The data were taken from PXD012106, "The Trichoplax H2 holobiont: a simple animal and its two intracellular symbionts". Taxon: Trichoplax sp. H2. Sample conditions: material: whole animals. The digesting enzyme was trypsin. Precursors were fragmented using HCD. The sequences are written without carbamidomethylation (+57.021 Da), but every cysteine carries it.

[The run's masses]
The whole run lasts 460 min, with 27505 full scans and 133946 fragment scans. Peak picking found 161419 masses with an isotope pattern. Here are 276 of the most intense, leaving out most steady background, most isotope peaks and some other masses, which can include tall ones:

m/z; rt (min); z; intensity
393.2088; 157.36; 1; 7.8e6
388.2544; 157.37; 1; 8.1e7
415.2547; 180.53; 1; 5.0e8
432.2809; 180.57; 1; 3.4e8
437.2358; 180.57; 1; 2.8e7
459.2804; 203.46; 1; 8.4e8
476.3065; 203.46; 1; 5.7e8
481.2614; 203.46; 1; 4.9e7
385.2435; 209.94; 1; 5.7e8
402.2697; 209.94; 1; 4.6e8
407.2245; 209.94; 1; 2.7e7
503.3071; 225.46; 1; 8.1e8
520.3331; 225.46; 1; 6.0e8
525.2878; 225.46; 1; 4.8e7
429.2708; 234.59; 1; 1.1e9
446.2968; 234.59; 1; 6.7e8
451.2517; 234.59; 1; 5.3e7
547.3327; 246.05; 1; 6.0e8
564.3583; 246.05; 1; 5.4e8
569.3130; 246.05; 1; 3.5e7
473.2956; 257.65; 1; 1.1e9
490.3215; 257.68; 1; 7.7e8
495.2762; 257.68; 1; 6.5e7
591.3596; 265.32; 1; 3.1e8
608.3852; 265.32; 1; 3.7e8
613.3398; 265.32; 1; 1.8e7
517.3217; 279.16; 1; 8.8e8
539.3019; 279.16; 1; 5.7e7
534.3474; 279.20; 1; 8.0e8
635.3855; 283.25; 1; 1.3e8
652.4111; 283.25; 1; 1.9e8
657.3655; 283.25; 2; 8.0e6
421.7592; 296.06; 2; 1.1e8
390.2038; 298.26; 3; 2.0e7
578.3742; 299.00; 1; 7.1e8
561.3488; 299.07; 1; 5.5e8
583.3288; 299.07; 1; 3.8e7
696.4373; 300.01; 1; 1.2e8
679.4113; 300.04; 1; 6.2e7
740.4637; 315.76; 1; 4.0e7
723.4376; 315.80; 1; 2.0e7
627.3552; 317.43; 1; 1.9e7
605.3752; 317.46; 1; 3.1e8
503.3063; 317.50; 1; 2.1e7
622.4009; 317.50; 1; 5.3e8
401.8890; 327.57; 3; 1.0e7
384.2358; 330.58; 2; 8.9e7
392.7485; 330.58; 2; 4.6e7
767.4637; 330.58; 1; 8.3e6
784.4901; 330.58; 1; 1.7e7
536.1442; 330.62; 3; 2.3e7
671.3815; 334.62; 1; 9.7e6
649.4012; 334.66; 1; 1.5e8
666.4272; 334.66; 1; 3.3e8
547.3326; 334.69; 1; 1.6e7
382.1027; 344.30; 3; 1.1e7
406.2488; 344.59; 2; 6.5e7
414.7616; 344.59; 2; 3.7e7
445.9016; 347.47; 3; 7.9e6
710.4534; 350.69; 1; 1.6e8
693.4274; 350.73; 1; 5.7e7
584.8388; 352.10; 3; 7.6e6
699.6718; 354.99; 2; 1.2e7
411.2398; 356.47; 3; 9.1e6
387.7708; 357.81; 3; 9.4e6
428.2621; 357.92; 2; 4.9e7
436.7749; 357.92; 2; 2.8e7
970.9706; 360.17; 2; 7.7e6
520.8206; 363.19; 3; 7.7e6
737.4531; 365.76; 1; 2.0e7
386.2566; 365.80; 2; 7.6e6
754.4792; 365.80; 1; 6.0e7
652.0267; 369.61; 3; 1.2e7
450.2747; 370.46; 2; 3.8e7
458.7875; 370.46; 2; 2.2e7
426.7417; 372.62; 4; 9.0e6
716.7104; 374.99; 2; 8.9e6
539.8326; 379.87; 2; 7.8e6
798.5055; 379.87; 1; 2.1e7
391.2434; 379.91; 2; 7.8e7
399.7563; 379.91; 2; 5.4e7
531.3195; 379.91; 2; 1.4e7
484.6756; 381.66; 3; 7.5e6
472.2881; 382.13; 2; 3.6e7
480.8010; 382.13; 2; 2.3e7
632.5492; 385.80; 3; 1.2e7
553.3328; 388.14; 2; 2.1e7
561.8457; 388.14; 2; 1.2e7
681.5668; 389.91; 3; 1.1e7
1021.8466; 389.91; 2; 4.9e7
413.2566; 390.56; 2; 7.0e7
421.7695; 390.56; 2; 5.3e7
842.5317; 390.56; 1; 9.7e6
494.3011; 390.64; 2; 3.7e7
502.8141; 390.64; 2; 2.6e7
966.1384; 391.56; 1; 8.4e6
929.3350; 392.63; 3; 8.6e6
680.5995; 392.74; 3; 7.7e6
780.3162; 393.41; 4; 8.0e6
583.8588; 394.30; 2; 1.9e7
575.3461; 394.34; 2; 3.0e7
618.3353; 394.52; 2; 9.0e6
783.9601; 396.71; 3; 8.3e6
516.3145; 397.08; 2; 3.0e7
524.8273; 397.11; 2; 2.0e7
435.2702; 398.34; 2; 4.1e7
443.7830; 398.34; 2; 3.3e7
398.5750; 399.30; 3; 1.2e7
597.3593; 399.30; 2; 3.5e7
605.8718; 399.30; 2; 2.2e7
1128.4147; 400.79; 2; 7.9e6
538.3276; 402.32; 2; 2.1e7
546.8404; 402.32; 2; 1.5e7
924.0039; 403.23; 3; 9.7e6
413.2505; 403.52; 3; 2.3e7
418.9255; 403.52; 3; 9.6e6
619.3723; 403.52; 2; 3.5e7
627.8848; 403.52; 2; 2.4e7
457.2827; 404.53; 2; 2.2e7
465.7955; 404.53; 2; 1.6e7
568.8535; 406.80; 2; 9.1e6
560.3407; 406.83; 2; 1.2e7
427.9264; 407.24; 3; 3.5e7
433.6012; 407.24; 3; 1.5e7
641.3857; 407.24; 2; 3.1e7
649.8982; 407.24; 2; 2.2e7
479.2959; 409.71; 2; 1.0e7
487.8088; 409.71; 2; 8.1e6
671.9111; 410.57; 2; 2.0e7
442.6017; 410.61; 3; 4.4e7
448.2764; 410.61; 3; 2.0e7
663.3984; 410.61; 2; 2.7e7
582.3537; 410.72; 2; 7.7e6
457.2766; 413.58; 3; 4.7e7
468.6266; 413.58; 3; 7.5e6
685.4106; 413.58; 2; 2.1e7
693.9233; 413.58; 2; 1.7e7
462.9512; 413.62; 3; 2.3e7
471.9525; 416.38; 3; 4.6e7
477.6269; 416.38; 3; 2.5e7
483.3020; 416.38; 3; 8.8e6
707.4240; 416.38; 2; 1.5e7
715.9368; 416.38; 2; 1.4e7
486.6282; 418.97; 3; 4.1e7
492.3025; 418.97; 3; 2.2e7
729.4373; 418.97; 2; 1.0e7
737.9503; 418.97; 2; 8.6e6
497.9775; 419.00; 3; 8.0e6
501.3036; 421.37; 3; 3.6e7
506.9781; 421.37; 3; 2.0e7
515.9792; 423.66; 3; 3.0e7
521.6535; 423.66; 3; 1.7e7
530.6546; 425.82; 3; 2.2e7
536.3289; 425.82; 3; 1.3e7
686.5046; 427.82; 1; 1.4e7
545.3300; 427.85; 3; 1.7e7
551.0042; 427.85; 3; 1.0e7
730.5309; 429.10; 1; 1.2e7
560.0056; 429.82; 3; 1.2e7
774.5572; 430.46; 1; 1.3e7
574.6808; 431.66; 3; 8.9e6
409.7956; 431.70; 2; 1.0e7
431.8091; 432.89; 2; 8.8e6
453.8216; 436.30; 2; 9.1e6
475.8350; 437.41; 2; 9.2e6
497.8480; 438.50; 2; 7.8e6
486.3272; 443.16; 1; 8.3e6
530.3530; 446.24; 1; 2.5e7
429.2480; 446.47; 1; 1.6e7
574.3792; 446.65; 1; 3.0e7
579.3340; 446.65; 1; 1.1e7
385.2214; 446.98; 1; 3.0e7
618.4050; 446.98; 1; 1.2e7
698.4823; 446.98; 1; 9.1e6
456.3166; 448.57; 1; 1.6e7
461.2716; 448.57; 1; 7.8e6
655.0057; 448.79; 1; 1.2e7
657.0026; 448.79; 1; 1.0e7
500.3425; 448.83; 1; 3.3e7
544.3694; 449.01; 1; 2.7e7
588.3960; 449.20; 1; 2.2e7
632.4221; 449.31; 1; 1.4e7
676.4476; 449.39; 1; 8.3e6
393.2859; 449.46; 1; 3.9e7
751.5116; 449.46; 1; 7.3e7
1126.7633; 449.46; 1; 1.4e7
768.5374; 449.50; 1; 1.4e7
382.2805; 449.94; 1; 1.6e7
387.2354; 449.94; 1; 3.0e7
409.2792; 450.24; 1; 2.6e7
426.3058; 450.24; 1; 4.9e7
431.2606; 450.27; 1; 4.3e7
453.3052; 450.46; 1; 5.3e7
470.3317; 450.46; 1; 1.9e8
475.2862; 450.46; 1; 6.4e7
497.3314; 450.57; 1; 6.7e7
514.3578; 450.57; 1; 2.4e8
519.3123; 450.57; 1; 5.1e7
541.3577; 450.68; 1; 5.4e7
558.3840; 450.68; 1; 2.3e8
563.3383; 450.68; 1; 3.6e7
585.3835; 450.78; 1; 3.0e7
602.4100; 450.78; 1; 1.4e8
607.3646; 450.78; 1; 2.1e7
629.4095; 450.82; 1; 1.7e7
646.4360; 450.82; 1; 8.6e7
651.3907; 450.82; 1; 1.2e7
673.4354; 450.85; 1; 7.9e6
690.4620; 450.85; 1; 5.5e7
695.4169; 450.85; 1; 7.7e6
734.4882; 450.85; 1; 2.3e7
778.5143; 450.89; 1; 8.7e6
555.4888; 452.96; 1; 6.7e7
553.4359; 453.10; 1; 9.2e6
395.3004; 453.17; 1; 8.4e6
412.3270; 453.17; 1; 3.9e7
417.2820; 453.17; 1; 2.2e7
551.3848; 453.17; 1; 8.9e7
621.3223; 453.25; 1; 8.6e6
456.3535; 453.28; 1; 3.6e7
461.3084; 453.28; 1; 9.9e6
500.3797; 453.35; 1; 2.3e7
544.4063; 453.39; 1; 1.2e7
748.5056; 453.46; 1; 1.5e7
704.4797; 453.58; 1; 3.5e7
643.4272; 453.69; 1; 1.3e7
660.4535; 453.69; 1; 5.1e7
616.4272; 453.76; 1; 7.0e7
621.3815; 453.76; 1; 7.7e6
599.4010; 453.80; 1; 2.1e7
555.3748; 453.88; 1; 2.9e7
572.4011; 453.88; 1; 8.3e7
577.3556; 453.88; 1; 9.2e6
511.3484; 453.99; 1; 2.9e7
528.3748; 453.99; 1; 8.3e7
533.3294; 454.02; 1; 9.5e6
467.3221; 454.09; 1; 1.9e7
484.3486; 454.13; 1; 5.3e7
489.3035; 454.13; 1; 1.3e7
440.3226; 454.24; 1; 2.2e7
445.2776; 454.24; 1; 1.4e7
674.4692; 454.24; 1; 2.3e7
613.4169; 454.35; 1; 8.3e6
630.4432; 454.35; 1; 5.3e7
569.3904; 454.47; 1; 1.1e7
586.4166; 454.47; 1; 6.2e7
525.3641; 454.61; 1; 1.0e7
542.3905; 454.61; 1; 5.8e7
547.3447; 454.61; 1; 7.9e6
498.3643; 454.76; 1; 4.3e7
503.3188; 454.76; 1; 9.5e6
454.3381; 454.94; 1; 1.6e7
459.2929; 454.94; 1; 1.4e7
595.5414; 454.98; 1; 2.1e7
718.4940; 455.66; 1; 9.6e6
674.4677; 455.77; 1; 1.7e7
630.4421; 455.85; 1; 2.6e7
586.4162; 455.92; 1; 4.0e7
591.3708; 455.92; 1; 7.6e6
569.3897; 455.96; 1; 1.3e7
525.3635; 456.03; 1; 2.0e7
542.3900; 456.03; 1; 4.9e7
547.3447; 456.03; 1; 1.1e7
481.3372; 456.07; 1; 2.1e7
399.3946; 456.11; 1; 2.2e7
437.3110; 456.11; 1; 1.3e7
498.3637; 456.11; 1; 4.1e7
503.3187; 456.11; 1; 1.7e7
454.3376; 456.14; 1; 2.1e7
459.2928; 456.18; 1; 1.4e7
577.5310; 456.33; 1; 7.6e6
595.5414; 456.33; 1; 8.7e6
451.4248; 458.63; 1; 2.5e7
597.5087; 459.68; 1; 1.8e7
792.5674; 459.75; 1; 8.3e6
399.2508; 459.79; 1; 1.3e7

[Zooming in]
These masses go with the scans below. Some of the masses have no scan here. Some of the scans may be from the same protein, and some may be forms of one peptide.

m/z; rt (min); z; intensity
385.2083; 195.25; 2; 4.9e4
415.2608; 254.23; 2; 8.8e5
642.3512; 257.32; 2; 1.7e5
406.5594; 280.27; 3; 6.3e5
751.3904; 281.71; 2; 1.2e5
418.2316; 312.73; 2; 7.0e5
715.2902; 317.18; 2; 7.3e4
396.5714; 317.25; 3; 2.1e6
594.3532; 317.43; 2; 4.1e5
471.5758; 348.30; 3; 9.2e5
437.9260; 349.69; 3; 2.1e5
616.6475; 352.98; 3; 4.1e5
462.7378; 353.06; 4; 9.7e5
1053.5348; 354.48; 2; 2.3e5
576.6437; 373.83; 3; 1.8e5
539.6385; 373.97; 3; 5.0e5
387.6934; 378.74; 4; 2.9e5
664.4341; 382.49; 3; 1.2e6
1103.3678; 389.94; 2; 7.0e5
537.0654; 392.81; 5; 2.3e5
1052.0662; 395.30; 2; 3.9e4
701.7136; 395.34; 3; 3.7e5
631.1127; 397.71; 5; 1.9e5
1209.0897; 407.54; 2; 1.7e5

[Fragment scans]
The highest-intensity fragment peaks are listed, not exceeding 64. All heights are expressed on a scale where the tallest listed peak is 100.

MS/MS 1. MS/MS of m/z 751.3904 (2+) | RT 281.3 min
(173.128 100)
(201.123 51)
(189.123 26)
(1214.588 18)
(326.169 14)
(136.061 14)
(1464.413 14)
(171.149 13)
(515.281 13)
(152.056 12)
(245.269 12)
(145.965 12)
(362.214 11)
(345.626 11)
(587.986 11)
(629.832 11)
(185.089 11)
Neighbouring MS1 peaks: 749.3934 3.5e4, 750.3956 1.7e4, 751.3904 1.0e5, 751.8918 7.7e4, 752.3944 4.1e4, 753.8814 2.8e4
First choice: TVSNIEEKSPEVVA (90%)
Interpreted peaks: y2 at 189.123, b2 at 201.123, b5 at 515.281, b11 at 1214.588, a2 at 173.128, PEV internal at 326.169

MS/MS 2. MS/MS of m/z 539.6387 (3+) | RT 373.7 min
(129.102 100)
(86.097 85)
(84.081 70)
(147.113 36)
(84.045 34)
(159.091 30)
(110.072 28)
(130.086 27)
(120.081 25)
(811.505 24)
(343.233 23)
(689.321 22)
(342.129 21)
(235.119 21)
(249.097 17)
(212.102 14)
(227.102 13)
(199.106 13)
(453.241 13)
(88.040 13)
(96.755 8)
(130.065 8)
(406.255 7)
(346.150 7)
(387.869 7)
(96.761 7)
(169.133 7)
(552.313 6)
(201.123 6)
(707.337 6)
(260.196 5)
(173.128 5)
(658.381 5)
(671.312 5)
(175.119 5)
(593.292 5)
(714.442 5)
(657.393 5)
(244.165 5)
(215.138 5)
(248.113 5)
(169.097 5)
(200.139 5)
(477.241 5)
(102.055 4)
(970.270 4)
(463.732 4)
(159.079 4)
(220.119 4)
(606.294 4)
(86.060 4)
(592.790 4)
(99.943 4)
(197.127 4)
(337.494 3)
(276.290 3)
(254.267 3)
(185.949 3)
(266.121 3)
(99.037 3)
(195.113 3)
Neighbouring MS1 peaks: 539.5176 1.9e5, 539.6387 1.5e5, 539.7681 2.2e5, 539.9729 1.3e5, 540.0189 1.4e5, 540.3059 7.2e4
First choice: HPELETVPNLQVIK (99%)
Interpreted peaks: y1 at 147.113, y2 at 260.196, y4²⁺ at 244.165, y6 at 714.442, y7 at 811.505, y7²⁺ at 406.255, b2 at 235.119, b4 at 477.241, b5 at 606.294, b6 at 707.337, y1-H2O at 129.102, y1-NH3 at 130.086, b3-H2O at 346.150, b6-H2O at 689.321, PNLQV internal at 552.313, imm(E-H2O) at 84.045, imm(K-NH3) at 84.081, imm(L/I) at 86.097, imm(E) at 102.055, imm(H) at 110.072

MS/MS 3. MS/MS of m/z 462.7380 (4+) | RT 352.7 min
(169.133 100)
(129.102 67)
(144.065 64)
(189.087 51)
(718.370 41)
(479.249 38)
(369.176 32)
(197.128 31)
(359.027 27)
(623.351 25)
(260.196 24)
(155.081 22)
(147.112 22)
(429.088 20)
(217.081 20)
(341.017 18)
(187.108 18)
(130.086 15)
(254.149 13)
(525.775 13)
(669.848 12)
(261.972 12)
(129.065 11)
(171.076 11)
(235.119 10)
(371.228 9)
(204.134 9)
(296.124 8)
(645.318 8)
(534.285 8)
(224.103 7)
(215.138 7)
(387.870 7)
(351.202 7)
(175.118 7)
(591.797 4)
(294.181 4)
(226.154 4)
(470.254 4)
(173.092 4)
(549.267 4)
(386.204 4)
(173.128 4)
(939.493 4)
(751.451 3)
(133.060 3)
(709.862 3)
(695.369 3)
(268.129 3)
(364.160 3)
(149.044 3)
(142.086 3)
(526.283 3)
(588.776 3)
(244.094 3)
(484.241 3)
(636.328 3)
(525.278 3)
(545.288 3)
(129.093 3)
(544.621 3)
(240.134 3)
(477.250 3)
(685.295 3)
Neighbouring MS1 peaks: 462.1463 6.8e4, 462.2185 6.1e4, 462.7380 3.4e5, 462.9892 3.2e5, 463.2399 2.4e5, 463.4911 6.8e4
First choice: DTPVPGVDQGMKPHELK (99%)
Interpreted peaks: y1 at 147.112, y2 at 260.196, y5 at 623.351, y6 at 751.451, y8²⁺ at 470.254, y9²⁺ at 534.285, y10²⁺ at 591.797, y12²⁺ at 669.848, y13²⁺ at 718.370, y13³⁺ at 479.249, y15³⁺ at 544.621, b2 at 217.081, y1-H2O at 129.102, y1-NH3 at 130.086, y3-H2O at 371.228, y9-H2O²⁺ at 525.278, y9-NH3²⁺ at 525.775, y13-NH3²⁺ at 709.862, b3-H2O at 296.124, b6-H2O at 549.267, a2 at 189.087, VPG internal at 254.149, PVP internal at 294.181, PVPG internal at 351.202, PHE internal at 364.160, PGVD internal at 369.176

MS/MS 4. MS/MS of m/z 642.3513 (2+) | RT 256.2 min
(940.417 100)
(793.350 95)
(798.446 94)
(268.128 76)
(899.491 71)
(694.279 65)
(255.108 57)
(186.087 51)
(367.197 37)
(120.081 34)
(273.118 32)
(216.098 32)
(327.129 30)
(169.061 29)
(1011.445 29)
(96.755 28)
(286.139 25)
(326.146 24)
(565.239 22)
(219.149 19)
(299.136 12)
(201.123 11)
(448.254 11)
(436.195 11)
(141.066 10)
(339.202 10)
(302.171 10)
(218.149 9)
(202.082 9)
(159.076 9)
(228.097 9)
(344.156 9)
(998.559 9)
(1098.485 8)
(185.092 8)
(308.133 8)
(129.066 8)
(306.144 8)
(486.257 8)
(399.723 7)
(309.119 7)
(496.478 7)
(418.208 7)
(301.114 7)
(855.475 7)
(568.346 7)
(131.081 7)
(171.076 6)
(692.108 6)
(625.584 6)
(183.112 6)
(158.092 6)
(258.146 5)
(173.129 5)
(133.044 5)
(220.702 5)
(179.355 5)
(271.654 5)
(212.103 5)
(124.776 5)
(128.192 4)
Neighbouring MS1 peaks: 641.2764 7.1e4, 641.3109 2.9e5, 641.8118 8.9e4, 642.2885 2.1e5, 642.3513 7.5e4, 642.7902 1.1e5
First choice: [Acetyl]-AATVTPLAVGGER (90%)
Interpreted peaks: y4 at 418.208, y8 at 798.446, y8²⁺ at 399.723, y9 at 899.491, y10 at 998.559, b2 at 185.092, b3 at 286.139, b5 at 486.257, y1-NH3 at 158.092, y3-NH3 at 344.156, b3-H2O at 268.128, b4-H2O at 367.197, a3 at 258.146, TVT internal at 302.171

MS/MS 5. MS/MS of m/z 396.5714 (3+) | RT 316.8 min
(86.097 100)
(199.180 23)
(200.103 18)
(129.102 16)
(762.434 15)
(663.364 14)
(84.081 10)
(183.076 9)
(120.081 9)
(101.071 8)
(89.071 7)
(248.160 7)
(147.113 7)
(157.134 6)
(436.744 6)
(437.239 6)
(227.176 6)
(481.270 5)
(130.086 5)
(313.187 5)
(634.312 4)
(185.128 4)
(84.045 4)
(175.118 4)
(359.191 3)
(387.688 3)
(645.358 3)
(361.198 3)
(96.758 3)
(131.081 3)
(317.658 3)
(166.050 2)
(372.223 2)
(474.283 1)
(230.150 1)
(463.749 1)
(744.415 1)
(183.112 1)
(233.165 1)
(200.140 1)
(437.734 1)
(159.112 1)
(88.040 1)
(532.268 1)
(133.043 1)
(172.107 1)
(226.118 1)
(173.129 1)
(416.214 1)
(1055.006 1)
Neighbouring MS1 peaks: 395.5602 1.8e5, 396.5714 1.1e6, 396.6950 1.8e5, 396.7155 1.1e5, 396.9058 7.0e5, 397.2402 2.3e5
First choice: ILAQVGTKETK (99%)
Interpreted peaks: y1 at 147.113, y2 at 248.160, y6 at 663.364, y7 at 762.434, y9²⁺ at 481.270, b2 at 227.176, y1-H2O at 129.102, y1-NH3 at 130.086, y2-H2O at 230.150, y3-H2O at 359.191, y6-H2O at 645.358, y8-H2O²⁺ at 436.744, y8-NH3²⁺ at 437.239, a2 at 199.180, LA-CO internal at 157.134, AQ-CO internal at 172.107, LA internal at 185.128, AQ internal at 200.103, LAQ internal at 313.187, GTKE internal at 416.214, imm(E-H2O) at 84.045, imm(K-NH3) at 84.081, imm(L/I) at 86.097, imm(Q) at 101.071

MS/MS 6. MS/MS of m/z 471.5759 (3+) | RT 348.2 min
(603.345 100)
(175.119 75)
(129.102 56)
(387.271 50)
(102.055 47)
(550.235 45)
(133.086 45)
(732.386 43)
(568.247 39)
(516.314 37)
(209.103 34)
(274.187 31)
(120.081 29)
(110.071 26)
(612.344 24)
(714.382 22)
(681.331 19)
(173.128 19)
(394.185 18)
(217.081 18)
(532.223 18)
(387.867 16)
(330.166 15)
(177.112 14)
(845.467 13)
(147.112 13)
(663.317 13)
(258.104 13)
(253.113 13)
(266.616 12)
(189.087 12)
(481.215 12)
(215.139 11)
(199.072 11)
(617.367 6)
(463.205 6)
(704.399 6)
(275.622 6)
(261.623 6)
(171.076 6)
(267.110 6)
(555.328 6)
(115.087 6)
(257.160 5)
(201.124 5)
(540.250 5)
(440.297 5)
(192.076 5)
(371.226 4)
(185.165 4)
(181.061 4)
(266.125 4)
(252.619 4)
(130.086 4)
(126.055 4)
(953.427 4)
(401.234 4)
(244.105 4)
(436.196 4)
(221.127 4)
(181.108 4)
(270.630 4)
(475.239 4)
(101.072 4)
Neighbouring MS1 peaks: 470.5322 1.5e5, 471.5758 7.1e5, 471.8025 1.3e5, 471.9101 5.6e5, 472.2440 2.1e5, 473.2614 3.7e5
First choice: AHGQSSLESELVR (99%)
Interpreted peaks: y1 at 175.119, y2 at 274.187, y3 at 387.271, y4 at 516.314, y5 at 603.345, y6 at 732.386, y7 at 845.467, b2 at 209.103, b3 at 266.125, b4 at 394.185, b5 at 481.215, b6 at 568.247, b7 at 681.331, y2-NH3 at 257.160, y6-H2O at 714.382, b5-H2O at 463.205, b6-H2O at 550.235, b6-H2O²⁺ at 275.622, b7-H2O at 663.317, a2 at 181.108, a6 at 540.250, SL-CO internal at 173.128, ES-CO internal at 189.087, ES-H2O internal at 199.072, SL internal at 201.124, ES internal at 217.081, SLE internal at 330.166, imm(Q) at 101.072, imm(E) at 102.055, imm(H) at 110.071

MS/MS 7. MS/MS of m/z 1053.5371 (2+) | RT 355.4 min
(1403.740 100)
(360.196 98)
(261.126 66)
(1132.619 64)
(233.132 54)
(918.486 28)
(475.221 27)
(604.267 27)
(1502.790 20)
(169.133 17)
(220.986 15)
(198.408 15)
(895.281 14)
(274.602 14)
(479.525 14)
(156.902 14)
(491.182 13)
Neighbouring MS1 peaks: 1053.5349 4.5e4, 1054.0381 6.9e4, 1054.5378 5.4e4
First choice: M[Oxidation]LVDEVGDVTITNDGATVLK (90%)
Interpreted peaks: y9 at 918.486, y11 at 1132.619, y14 at 1403.740, y15 at 1502.790, b2 at 261.126, b3 at 360.196, b4 at 475.221, b5 at 604.267, a2 at 233.132

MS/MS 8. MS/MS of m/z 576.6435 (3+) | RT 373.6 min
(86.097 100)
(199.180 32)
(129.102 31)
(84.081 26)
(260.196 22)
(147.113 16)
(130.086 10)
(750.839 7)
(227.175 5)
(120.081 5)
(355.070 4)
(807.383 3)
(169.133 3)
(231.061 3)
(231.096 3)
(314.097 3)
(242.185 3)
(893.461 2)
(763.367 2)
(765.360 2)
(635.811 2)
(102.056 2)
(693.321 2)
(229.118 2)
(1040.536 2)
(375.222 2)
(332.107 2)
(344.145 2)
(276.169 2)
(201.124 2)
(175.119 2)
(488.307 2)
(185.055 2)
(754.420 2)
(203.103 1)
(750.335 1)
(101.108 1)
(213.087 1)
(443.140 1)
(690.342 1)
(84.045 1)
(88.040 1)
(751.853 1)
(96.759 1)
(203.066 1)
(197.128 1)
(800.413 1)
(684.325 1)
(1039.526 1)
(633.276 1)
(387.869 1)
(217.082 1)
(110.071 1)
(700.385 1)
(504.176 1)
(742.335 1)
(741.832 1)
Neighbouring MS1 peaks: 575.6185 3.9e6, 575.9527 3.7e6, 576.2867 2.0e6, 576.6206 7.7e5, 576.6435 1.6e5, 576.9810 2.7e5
First choice: no reliable match

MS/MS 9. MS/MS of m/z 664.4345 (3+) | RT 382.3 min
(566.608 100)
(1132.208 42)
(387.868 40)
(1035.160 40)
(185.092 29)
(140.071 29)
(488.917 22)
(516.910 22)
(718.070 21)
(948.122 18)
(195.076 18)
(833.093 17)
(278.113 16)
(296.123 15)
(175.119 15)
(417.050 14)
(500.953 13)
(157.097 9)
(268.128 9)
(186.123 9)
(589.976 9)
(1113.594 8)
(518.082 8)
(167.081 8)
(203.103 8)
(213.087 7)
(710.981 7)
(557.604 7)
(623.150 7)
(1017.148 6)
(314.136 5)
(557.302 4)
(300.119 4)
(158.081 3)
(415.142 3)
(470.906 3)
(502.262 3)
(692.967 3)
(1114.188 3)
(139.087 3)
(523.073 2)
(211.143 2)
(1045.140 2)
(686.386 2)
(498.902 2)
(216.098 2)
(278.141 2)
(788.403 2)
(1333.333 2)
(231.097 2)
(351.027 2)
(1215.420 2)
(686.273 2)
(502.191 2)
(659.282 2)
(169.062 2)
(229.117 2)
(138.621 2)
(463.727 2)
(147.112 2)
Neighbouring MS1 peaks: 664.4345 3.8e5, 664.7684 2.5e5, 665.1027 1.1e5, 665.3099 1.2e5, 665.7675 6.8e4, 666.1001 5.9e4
First choice: unassigned

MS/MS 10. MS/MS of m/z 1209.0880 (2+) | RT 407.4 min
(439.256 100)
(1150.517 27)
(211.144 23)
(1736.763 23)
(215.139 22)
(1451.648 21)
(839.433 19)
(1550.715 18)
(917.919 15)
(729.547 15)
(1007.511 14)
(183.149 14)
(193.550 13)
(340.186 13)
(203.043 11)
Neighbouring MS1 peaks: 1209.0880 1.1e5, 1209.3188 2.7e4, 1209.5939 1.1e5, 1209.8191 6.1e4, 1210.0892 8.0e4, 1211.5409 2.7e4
First choice: EIPLLDWVDSVSGDKNTITDAE (60%)
Interpreted peaks: y11 at 1150.517, y14 at 1451.648, y15 at 1550.715, b3 at 340.186, y17-NH3²⁺ at 917.919, a2 at 215.139, PLLD internal at 439.256

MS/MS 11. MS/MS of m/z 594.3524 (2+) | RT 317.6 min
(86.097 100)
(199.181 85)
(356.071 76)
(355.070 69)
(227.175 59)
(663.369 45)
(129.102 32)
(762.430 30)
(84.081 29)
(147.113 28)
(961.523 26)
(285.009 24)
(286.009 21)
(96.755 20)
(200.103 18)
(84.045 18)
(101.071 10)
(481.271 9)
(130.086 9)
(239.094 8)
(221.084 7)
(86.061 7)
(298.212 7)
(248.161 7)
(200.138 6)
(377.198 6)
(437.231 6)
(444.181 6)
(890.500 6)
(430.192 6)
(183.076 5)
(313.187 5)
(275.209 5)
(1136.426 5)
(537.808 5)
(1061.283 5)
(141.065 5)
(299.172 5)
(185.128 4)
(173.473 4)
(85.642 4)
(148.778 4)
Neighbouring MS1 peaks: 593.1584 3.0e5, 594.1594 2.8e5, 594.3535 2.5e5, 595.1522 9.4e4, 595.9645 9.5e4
Same neutral mass as scan 5, in a different charge state. The peaks in common include scan 5's b2, y1, y2, y6, y7 and y9²⁺.
First choice: ILAQVGTKETK (99%)
Interpreted peaks: y1 at 147.113, y2 at 248.161, y3 at 377.198, y6 at 663.369, y7 at 762.430, y8 at 890.500, y9 at 961.523, y9²⁺ at 481.271, y10²⁺ at 537.808, b2 at 227.175, b3 at 298.212, y1-H2O at 129.102, y1-NH3 at 130.086, y8-NH3²⁺ at 437.231, a2 at 199.181, LA internal at 185.128, AQ internal at 200.103, AQV internal at 299.172, LAQ internal at 313.187, imm(E-H2O) at 84.045, imm(K-NH3) at 84.081, imm(L/I) at 86.097, imm(Q) at 101.071

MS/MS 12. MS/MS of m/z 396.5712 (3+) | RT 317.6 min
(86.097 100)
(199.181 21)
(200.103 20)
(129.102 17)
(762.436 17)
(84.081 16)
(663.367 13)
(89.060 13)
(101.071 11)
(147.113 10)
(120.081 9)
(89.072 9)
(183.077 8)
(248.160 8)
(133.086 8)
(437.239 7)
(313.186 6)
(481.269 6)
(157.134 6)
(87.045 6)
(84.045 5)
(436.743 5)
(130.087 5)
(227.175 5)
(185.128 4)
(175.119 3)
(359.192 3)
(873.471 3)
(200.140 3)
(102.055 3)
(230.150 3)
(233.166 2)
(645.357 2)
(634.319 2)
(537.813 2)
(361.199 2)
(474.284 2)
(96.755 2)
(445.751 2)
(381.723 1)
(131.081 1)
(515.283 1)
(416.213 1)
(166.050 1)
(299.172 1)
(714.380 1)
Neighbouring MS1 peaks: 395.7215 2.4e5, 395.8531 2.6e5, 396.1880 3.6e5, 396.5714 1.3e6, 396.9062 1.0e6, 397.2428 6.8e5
The same precursor as scan 5. Recurring here: that scan's b2, y1, y2, y6, y7 and y9²⁺.
First choice: ILAQVGTKETK (99%)
Interpreted peaks: y1 at 147.113, y2 at 248.160, y6 at 663.367, y7 at 762.436, y7²⁺ at 381.723, y8²⁺ at 445.751, y9²⁺ at 481.269, y10²⁺ at 537.813, b2 at 227.175, y1-H2O at 129.102, y1-NH3 at 130.087, y2-H2O at 230.150, y3-H2O at 359.192, y6-H2O at 645.357, y8-NH3 at 873.471, y8-H2O²⁺ at 436.743, y8-NH3²⁺ at 437.239, a2 at 199.181, LA-CO internal at 157.134, LA internal at 185.128, AQ internal at 200.103, AQV internal at 299.172, LAQ internal at 313.186, GTKE internal at 416.213, imm(E-H2O) at 84.045, imm(K-NH3) at 84.081, imm(L/I) at 86.097, imm(Q) at 101.071, imm(E) at 102.055

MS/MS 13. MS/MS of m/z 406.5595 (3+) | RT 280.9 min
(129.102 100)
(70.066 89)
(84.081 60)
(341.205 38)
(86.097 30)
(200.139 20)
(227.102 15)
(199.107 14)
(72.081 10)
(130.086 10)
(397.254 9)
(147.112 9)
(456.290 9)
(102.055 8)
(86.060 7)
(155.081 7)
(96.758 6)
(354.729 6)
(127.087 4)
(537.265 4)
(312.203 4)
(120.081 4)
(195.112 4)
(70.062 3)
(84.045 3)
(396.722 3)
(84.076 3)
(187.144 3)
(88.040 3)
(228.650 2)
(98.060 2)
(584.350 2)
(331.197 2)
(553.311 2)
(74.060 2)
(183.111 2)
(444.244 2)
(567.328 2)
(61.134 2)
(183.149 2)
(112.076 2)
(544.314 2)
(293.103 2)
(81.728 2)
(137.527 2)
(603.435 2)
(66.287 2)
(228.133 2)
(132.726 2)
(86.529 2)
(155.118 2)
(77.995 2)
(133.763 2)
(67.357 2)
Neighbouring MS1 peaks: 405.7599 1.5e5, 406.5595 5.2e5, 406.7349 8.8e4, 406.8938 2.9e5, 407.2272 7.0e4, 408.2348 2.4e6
First choice: [Gln->pyro-Glu]-QAKPEPPRPSK (85%)
Interpreted peaks: y1 at 147.112, y1²⁺ at 74.060, y3 at 331.197, y5 at 584.350, y6²⁺ at 341.205, b5 at 537.265, b8²⁺ at 444.244, y1-H2O at 129.102, y1-NH3 at 130.086, y5-NH3 at 567.328, y7-H2O²⁺ at 396.722, a1 at 84.045, a2 at 155.081, imm(P) at 70.066, imm(K-NH3) at 84.081, imm(E) at 102.055

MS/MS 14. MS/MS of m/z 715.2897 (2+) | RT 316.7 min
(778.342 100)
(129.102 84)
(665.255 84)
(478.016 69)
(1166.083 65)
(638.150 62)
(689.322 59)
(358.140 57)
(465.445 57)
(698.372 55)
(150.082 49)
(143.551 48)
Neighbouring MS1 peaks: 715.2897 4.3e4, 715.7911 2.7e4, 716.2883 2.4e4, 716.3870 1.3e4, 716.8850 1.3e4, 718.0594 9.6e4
First choice: GANDFM[Oxidation]LDEMDR (90%)
Interpreted peaks: y5 at 665.255, y6 at 778.342, b4 at 358.140

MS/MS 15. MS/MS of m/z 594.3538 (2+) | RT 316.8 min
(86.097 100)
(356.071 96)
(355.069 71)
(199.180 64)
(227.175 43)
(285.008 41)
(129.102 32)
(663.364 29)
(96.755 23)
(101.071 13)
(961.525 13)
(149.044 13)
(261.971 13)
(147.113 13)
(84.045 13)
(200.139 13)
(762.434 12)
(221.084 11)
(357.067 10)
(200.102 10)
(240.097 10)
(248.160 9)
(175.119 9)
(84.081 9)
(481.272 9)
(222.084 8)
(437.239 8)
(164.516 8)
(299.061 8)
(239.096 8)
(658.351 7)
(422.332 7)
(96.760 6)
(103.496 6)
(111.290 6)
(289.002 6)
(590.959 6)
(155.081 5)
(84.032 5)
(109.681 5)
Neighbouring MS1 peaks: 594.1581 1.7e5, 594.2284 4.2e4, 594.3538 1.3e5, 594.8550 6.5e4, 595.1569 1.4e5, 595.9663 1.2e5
The same neutral mass as scan 5, in a different charge state and at about the same time. Shared peaks include scan 5's b2, y1, y2, y6, y7 and y9²⁺.
First choice: ILAQVGTKETK (99%)
Interpreted peaks: y1 at 147.113, y2 at 248.160, y6 at 663.364, y7 at 762.434, y9 at 961.525, y9²⁺ at 481.272, b2 at 227.175, y1-H2O at 129.102, y8-NH3²⁺ at 437.239, a2 at 199.180, imm(E-H2O) at 84.045, imm(K-NH3) at 84.081, imm(L/I) at 86.097, imm(Q) at 101.071

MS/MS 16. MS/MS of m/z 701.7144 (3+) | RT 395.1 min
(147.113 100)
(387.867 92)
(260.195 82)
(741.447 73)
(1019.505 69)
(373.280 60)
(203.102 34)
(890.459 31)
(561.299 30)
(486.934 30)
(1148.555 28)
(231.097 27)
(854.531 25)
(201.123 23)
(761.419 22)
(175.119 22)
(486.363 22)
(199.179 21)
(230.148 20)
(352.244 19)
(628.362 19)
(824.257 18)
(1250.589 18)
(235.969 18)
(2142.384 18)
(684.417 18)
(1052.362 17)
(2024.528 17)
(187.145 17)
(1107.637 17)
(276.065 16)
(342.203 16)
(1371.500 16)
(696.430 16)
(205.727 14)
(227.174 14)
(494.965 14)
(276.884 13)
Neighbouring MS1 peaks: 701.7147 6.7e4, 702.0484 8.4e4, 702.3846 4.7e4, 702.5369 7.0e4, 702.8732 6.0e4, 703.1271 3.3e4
First choice: GLTKLDLLTEEECDILLK (99%)
Interpreted peaks: y1 at 147.113, y2 at 260.195, y3 at 373.280, y3²⁺ at 187.145, y4 at 486.363, y6 at 761.419, y7 at 890.459, y8 at 1019.505, y9 at 1148.555, b6 at 628.362, b7 at 741.447, b8 at 854.531, LL-CO internal at 199.179, TE-CO internal at 203.102, LL internal at 227.174, TK internal at 230.148, TE internal at 231.097, CD internal at 276.065, LDL internal at 342.203

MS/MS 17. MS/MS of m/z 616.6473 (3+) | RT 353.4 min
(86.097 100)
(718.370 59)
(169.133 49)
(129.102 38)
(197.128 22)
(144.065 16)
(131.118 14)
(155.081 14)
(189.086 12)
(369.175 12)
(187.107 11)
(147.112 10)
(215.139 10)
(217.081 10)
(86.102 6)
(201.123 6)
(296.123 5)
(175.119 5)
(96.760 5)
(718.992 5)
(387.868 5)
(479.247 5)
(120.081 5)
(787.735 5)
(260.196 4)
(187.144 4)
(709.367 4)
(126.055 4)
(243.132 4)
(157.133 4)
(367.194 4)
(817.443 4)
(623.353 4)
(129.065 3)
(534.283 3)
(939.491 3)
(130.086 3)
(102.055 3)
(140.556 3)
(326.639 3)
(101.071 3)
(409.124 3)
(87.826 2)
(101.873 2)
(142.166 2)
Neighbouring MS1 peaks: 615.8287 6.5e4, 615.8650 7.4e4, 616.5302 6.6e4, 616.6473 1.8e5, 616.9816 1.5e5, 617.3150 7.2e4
Same neutral mass as scan 3, at another charge. The peaks in common include that scan's b2, y1, y2, y5, y9²⁺ and y13²⁺.
First choice: DTPVPGVDQGMKPHELK (90%)
Interpreted peaks: y1 at 147.112, y2 at 260.196, y5 at 623.353, y8 at 939.491, y9²⁺ at 534.283, y13²⁺ at 718.370, b2 at 217.081, y1-H2O at 129.102, y1-NH3 at 130.086, y13-H2O²⁺ at 709.367, b3-H2O at 296.123, a2 at 189.086, PG internal at 155.081, PV-CO internal at 169.133, PV internal at 197.128, EL-CO internal at 215.139, EL internal at 243.132, PGVD internal at 369.175, imm(L/I) at 86.097, imm(Q) at 101.071, imm(E) at 102.055

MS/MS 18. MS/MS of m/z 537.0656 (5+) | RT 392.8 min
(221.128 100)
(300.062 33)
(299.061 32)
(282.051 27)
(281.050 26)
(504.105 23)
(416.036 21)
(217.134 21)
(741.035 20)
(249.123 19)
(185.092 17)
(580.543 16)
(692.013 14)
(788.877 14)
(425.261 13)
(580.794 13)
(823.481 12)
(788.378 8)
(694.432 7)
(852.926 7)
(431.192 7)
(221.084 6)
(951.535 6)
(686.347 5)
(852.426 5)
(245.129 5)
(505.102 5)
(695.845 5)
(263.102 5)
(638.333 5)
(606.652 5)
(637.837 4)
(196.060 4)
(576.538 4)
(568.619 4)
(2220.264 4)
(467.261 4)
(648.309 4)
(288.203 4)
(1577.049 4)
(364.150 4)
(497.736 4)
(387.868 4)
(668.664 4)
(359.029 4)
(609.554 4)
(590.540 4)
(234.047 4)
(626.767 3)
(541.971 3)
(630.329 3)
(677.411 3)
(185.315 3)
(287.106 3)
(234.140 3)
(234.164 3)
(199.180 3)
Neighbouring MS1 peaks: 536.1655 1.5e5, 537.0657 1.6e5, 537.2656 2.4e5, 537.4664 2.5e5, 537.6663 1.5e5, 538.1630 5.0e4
First choice: TFDPFADALKGEDEGHQEGVIHIR (99%)
Interpreted peaks: y2 at 288.203, y3 at 425.261, y6 at 694.432, y7 at 823.481, y8 at 951.535, y11²⁺ at 637.837, y14²⁺ at 788.378, y15²⁺ at 852.426, y15³⁺ at 568.619, y19³⁺ at 692.013, y20³⁺ at 741.035, b2 at 249.123, b3 at 364.150, y6-NH3 at 677.411, y8-H2O²⁺ at 467.261, y12-H2O²⁺ at 686.347, a2 at 221.128, DPFA internal at 431.192, y11²⁺ M+1 at 638.333, y14²⁺ M+1 at 788.877, y15²⁺ M+1 at 852.926

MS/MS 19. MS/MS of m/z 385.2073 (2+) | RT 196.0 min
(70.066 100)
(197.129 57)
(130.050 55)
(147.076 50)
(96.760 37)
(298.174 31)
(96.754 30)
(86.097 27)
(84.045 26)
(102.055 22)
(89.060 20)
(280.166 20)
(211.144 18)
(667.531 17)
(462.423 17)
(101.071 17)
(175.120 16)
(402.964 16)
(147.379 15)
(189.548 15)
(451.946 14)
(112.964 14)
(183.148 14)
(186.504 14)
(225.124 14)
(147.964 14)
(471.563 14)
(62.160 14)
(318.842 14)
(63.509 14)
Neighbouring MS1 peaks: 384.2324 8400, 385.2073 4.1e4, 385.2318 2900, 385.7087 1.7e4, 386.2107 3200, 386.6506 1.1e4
First choice: unidentified

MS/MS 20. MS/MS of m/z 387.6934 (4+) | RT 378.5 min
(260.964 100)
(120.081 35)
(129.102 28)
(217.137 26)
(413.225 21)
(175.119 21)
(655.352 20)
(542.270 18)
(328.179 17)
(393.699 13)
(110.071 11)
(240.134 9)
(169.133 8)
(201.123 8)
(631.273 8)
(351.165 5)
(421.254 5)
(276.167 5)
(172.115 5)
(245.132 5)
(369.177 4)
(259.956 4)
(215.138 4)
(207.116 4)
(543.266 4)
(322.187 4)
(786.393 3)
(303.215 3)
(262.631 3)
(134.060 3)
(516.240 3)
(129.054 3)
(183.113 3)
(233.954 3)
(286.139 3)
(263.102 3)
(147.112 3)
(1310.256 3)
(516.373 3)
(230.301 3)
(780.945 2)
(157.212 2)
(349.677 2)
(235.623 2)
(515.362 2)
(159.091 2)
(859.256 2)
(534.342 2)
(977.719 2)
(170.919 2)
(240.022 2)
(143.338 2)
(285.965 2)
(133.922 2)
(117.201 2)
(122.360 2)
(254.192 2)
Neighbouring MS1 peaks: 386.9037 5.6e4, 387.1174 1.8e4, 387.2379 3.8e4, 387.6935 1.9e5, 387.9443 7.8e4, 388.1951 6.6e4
First choice: EKEFDIMLEHTR (99%)
Interpreted peaks: y1 at 175.119, y2 at 276.167, y3 at 413.225, y3²⁺ at 207.116, y4 at 542.270, y5 at 655.352, y5²⁺ at 328.179, y6 at 786.393, y6²⁺ at 393.699, y4-H2O²⁺ at 262.631, b2-H2O at 240.134, b3-H2O at 369.177, b4-H2O at 516.240, b5-H2O at 631.273, IM-CO internal at 217.137, IM internal at 245.132, FD internal at 263.102, imm(H) at 110.071, imm(F) at 120.081

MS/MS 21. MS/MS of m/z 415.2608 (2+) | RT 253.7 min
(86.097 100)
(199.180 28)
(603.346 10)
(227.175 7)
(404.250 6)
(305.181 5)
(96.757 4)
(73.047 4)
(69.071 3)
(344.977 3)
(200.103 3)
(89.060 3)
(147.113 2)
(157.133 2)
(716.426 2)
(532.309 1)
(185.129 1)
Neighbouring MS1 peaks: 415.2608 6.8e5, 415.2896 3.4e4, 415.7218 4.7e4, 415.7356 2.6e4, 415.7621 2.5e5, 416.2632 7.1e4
Against scan 11, this peptide measures about 358.18 Da lighter. Shared peaks include scan 11's b2 and y1. Moved by the same mass: scan 11's y6 to 305.181 (y3 here), y7 to 404.250 (y4 here), y8 to 532.309 (y5 here), y9 to 603.346 (y6 here).
First choice: ILAQVGTK (99%)
Interpreted peaks: y1 at 147.113, y3 at 305.181, y4 at 404.250, y5 at 532.309, y6 at 603.346, y7 at 716.426, b2 at 227.175, a2 at 199.180, LA-CO internal at 157.133, LA internal at 185.129, AQ internal at 200.103, imm(L/I) at 86.097

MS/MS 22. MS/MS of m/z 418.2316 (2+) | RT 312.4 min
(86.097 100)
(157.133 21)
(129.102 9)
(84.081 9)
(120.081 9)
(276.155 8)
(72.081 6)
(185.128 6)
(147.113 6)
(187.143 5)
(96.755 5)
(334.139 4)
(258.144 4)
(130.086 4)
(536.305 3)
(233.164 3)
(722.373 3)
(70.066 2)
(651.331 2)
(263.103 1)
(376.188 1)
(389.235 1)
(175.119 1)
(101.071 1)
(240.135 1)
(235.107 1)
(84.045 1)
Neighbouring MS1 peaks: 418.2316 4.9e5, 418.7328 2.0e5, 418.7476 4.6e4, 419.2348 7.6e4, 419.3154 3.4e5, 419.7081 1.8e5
First choice: LADFIEK (99%)
Interpreted peaks: y1 at 147.113, y2 at 276.155, y3 at 389.235, y4 at 536.305, y5 at 651.331, y6 at 722.373, b2 at 185.128, y1-H2O at 129.102, y1-NH3 at 130.086, y2-H2O at 258.144, a2 at 157.133, DF-CO internal at 235.107, DF internal at 263.103, ADF internal at 334.139, DFI internal at 376.188, imm(E-H2O) at 84.045, imm(K-NH3) at 84.081, imm(L/I) at 86.097, imm(F) at 120.081

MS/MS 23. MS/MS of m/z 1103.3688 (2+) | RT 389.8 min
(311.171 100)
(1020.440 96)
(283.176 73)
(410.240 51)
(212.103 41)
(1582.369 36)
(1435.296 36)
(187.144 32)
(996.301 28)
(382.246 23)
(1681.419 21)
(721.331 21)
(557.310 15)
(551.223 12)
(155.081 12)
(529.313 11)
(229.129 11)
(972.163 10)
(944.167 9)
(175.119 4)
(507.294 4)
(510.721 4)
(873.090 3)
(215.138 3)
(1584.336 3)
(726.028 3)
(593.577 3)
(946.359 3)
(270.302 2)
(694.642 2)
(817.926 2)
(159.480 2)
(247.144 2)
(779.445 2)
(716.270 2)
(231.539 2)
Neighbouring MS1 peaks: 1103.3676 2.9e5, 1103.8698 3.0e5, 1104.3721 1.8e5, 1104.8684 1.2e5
First choice: no peptide assigned

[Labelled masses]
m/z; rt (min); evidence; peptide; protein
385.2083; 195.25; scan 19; unlabelled; -
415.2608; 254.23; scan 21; ILAQVGTK; Solute carrier family 25 member 43 (B3RW99)
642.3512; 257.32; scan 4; [Acetyl]-AATVTPLAVGGER; T-complex protein 1 subunit alpha (B3S2A0)
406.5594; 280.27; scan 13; [Gln->pyro-Glu]-QAKPEPPRPSK; Plectin/eS10 N-terminal domain-containing protein (B3S5Q3)
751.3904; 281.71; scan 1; TVSNIEEKSPEVVA; 26S proteasome non-ATPase regulatory subunit 13 (B3SC01)
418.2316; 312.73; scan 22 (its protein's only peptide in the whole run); LADFIEK; 4a-hydroxytetrahydrobiopterin dehydratase (B3RTK2) (rests on one peptide)
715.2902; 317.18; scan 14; GANDFM[Oxidation]LDEMDR; T-complex protein 1 subunit alpha (B3S2A0)
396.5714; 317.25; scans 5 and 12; ILAQVGTKETK; Solute carrier family 25 member 43 (B3RW99)
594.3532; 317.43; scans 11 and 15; ILAQVGTKETK; Solute carrier family 25 member 43 (B3RW99)
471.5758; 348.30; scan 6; AHGQSSLESELVR; T-complex protein 1 subunit alpha (B3S2A0)
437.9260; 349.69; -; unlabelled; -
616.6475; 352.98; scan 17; DTPVPGVDQGMKPHELK; Solute carrier family 25 member 43 (B3RW99)
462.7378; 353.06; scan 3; DTPVPGVDQGMKPHELK; Solute carrier family 25 member 43 (B3RW99)
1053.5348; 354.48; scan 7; M[Oxidation]LVDEVGDVTITNDGATVLK; T-complex protein 1 subunit alpha (B3S2A0)
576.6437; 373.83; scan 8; unlabelled; -
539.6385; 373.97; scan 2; HPELETVPNLQVIK; Plectin/eS10 N-terminal domain-containing protein (B3S5Q3)
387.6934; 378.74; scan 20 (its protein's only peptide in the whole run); EKEFDIMLEHTR; Coatomer subunit epsilon (B3RR57) (rests on one peptide)
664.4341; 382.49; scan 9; unlabelled; -
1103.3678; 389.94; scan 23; unlabelled; -
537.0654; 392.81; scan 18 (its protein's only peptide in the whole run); TFDPFADALKGEDEGHQEGVIHIR; Eukaryotic translation initiation factor eIF1 (B3RRG3) (rests on one peptide)
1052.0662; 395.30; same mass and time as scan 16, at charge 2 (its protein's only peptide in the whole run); GLTKLDLLTEEECDILLK; Argininosuccinate lyase (B3S676) (rests on one peptide)
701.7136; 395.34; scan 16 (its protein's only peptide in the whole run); GLTKLDLLTEEECDILLK; Argininosuccinate lyase (B3S676) (rests on one peptide)
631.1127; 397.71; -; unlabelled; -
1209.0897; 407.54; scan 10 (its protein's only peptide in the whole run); EIPLLDWVDSVSGDKNTITDAE (uncertain); DUF2452 domain-containing protein (B3RZE1), if the peptide is right (rests on one peptide)

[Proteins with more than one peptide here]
- Scans 2 and 13: 2 peptides of Plectin/eS10 N-terminal domain-containing protein (TRIADDRAFT_36386, B3S5Q3, Trichoplax adhaerens). These scans cover residues 32-45 and 95-105 of its 161 residues.
- Scans 3, 5, 11, 12, 15, 17 and 21: 3 peptides of Solute carrier family 25 member 43 (TRIADDRAFT_36034, B3RW99, Trichoplax adhaerens). These scans cover residues 38-48 and 309-325 of its 333 residues.
- Scans 4, 6, 7 and 14: 4 peptides of T-complex protein 1 subunit alpha (TRIADDRAFT_63350, B3S2A0, Trichoplax adhaerens). These scans cover residues 2-14, 47-66, 203-215 and 382-393 of its 557 residues.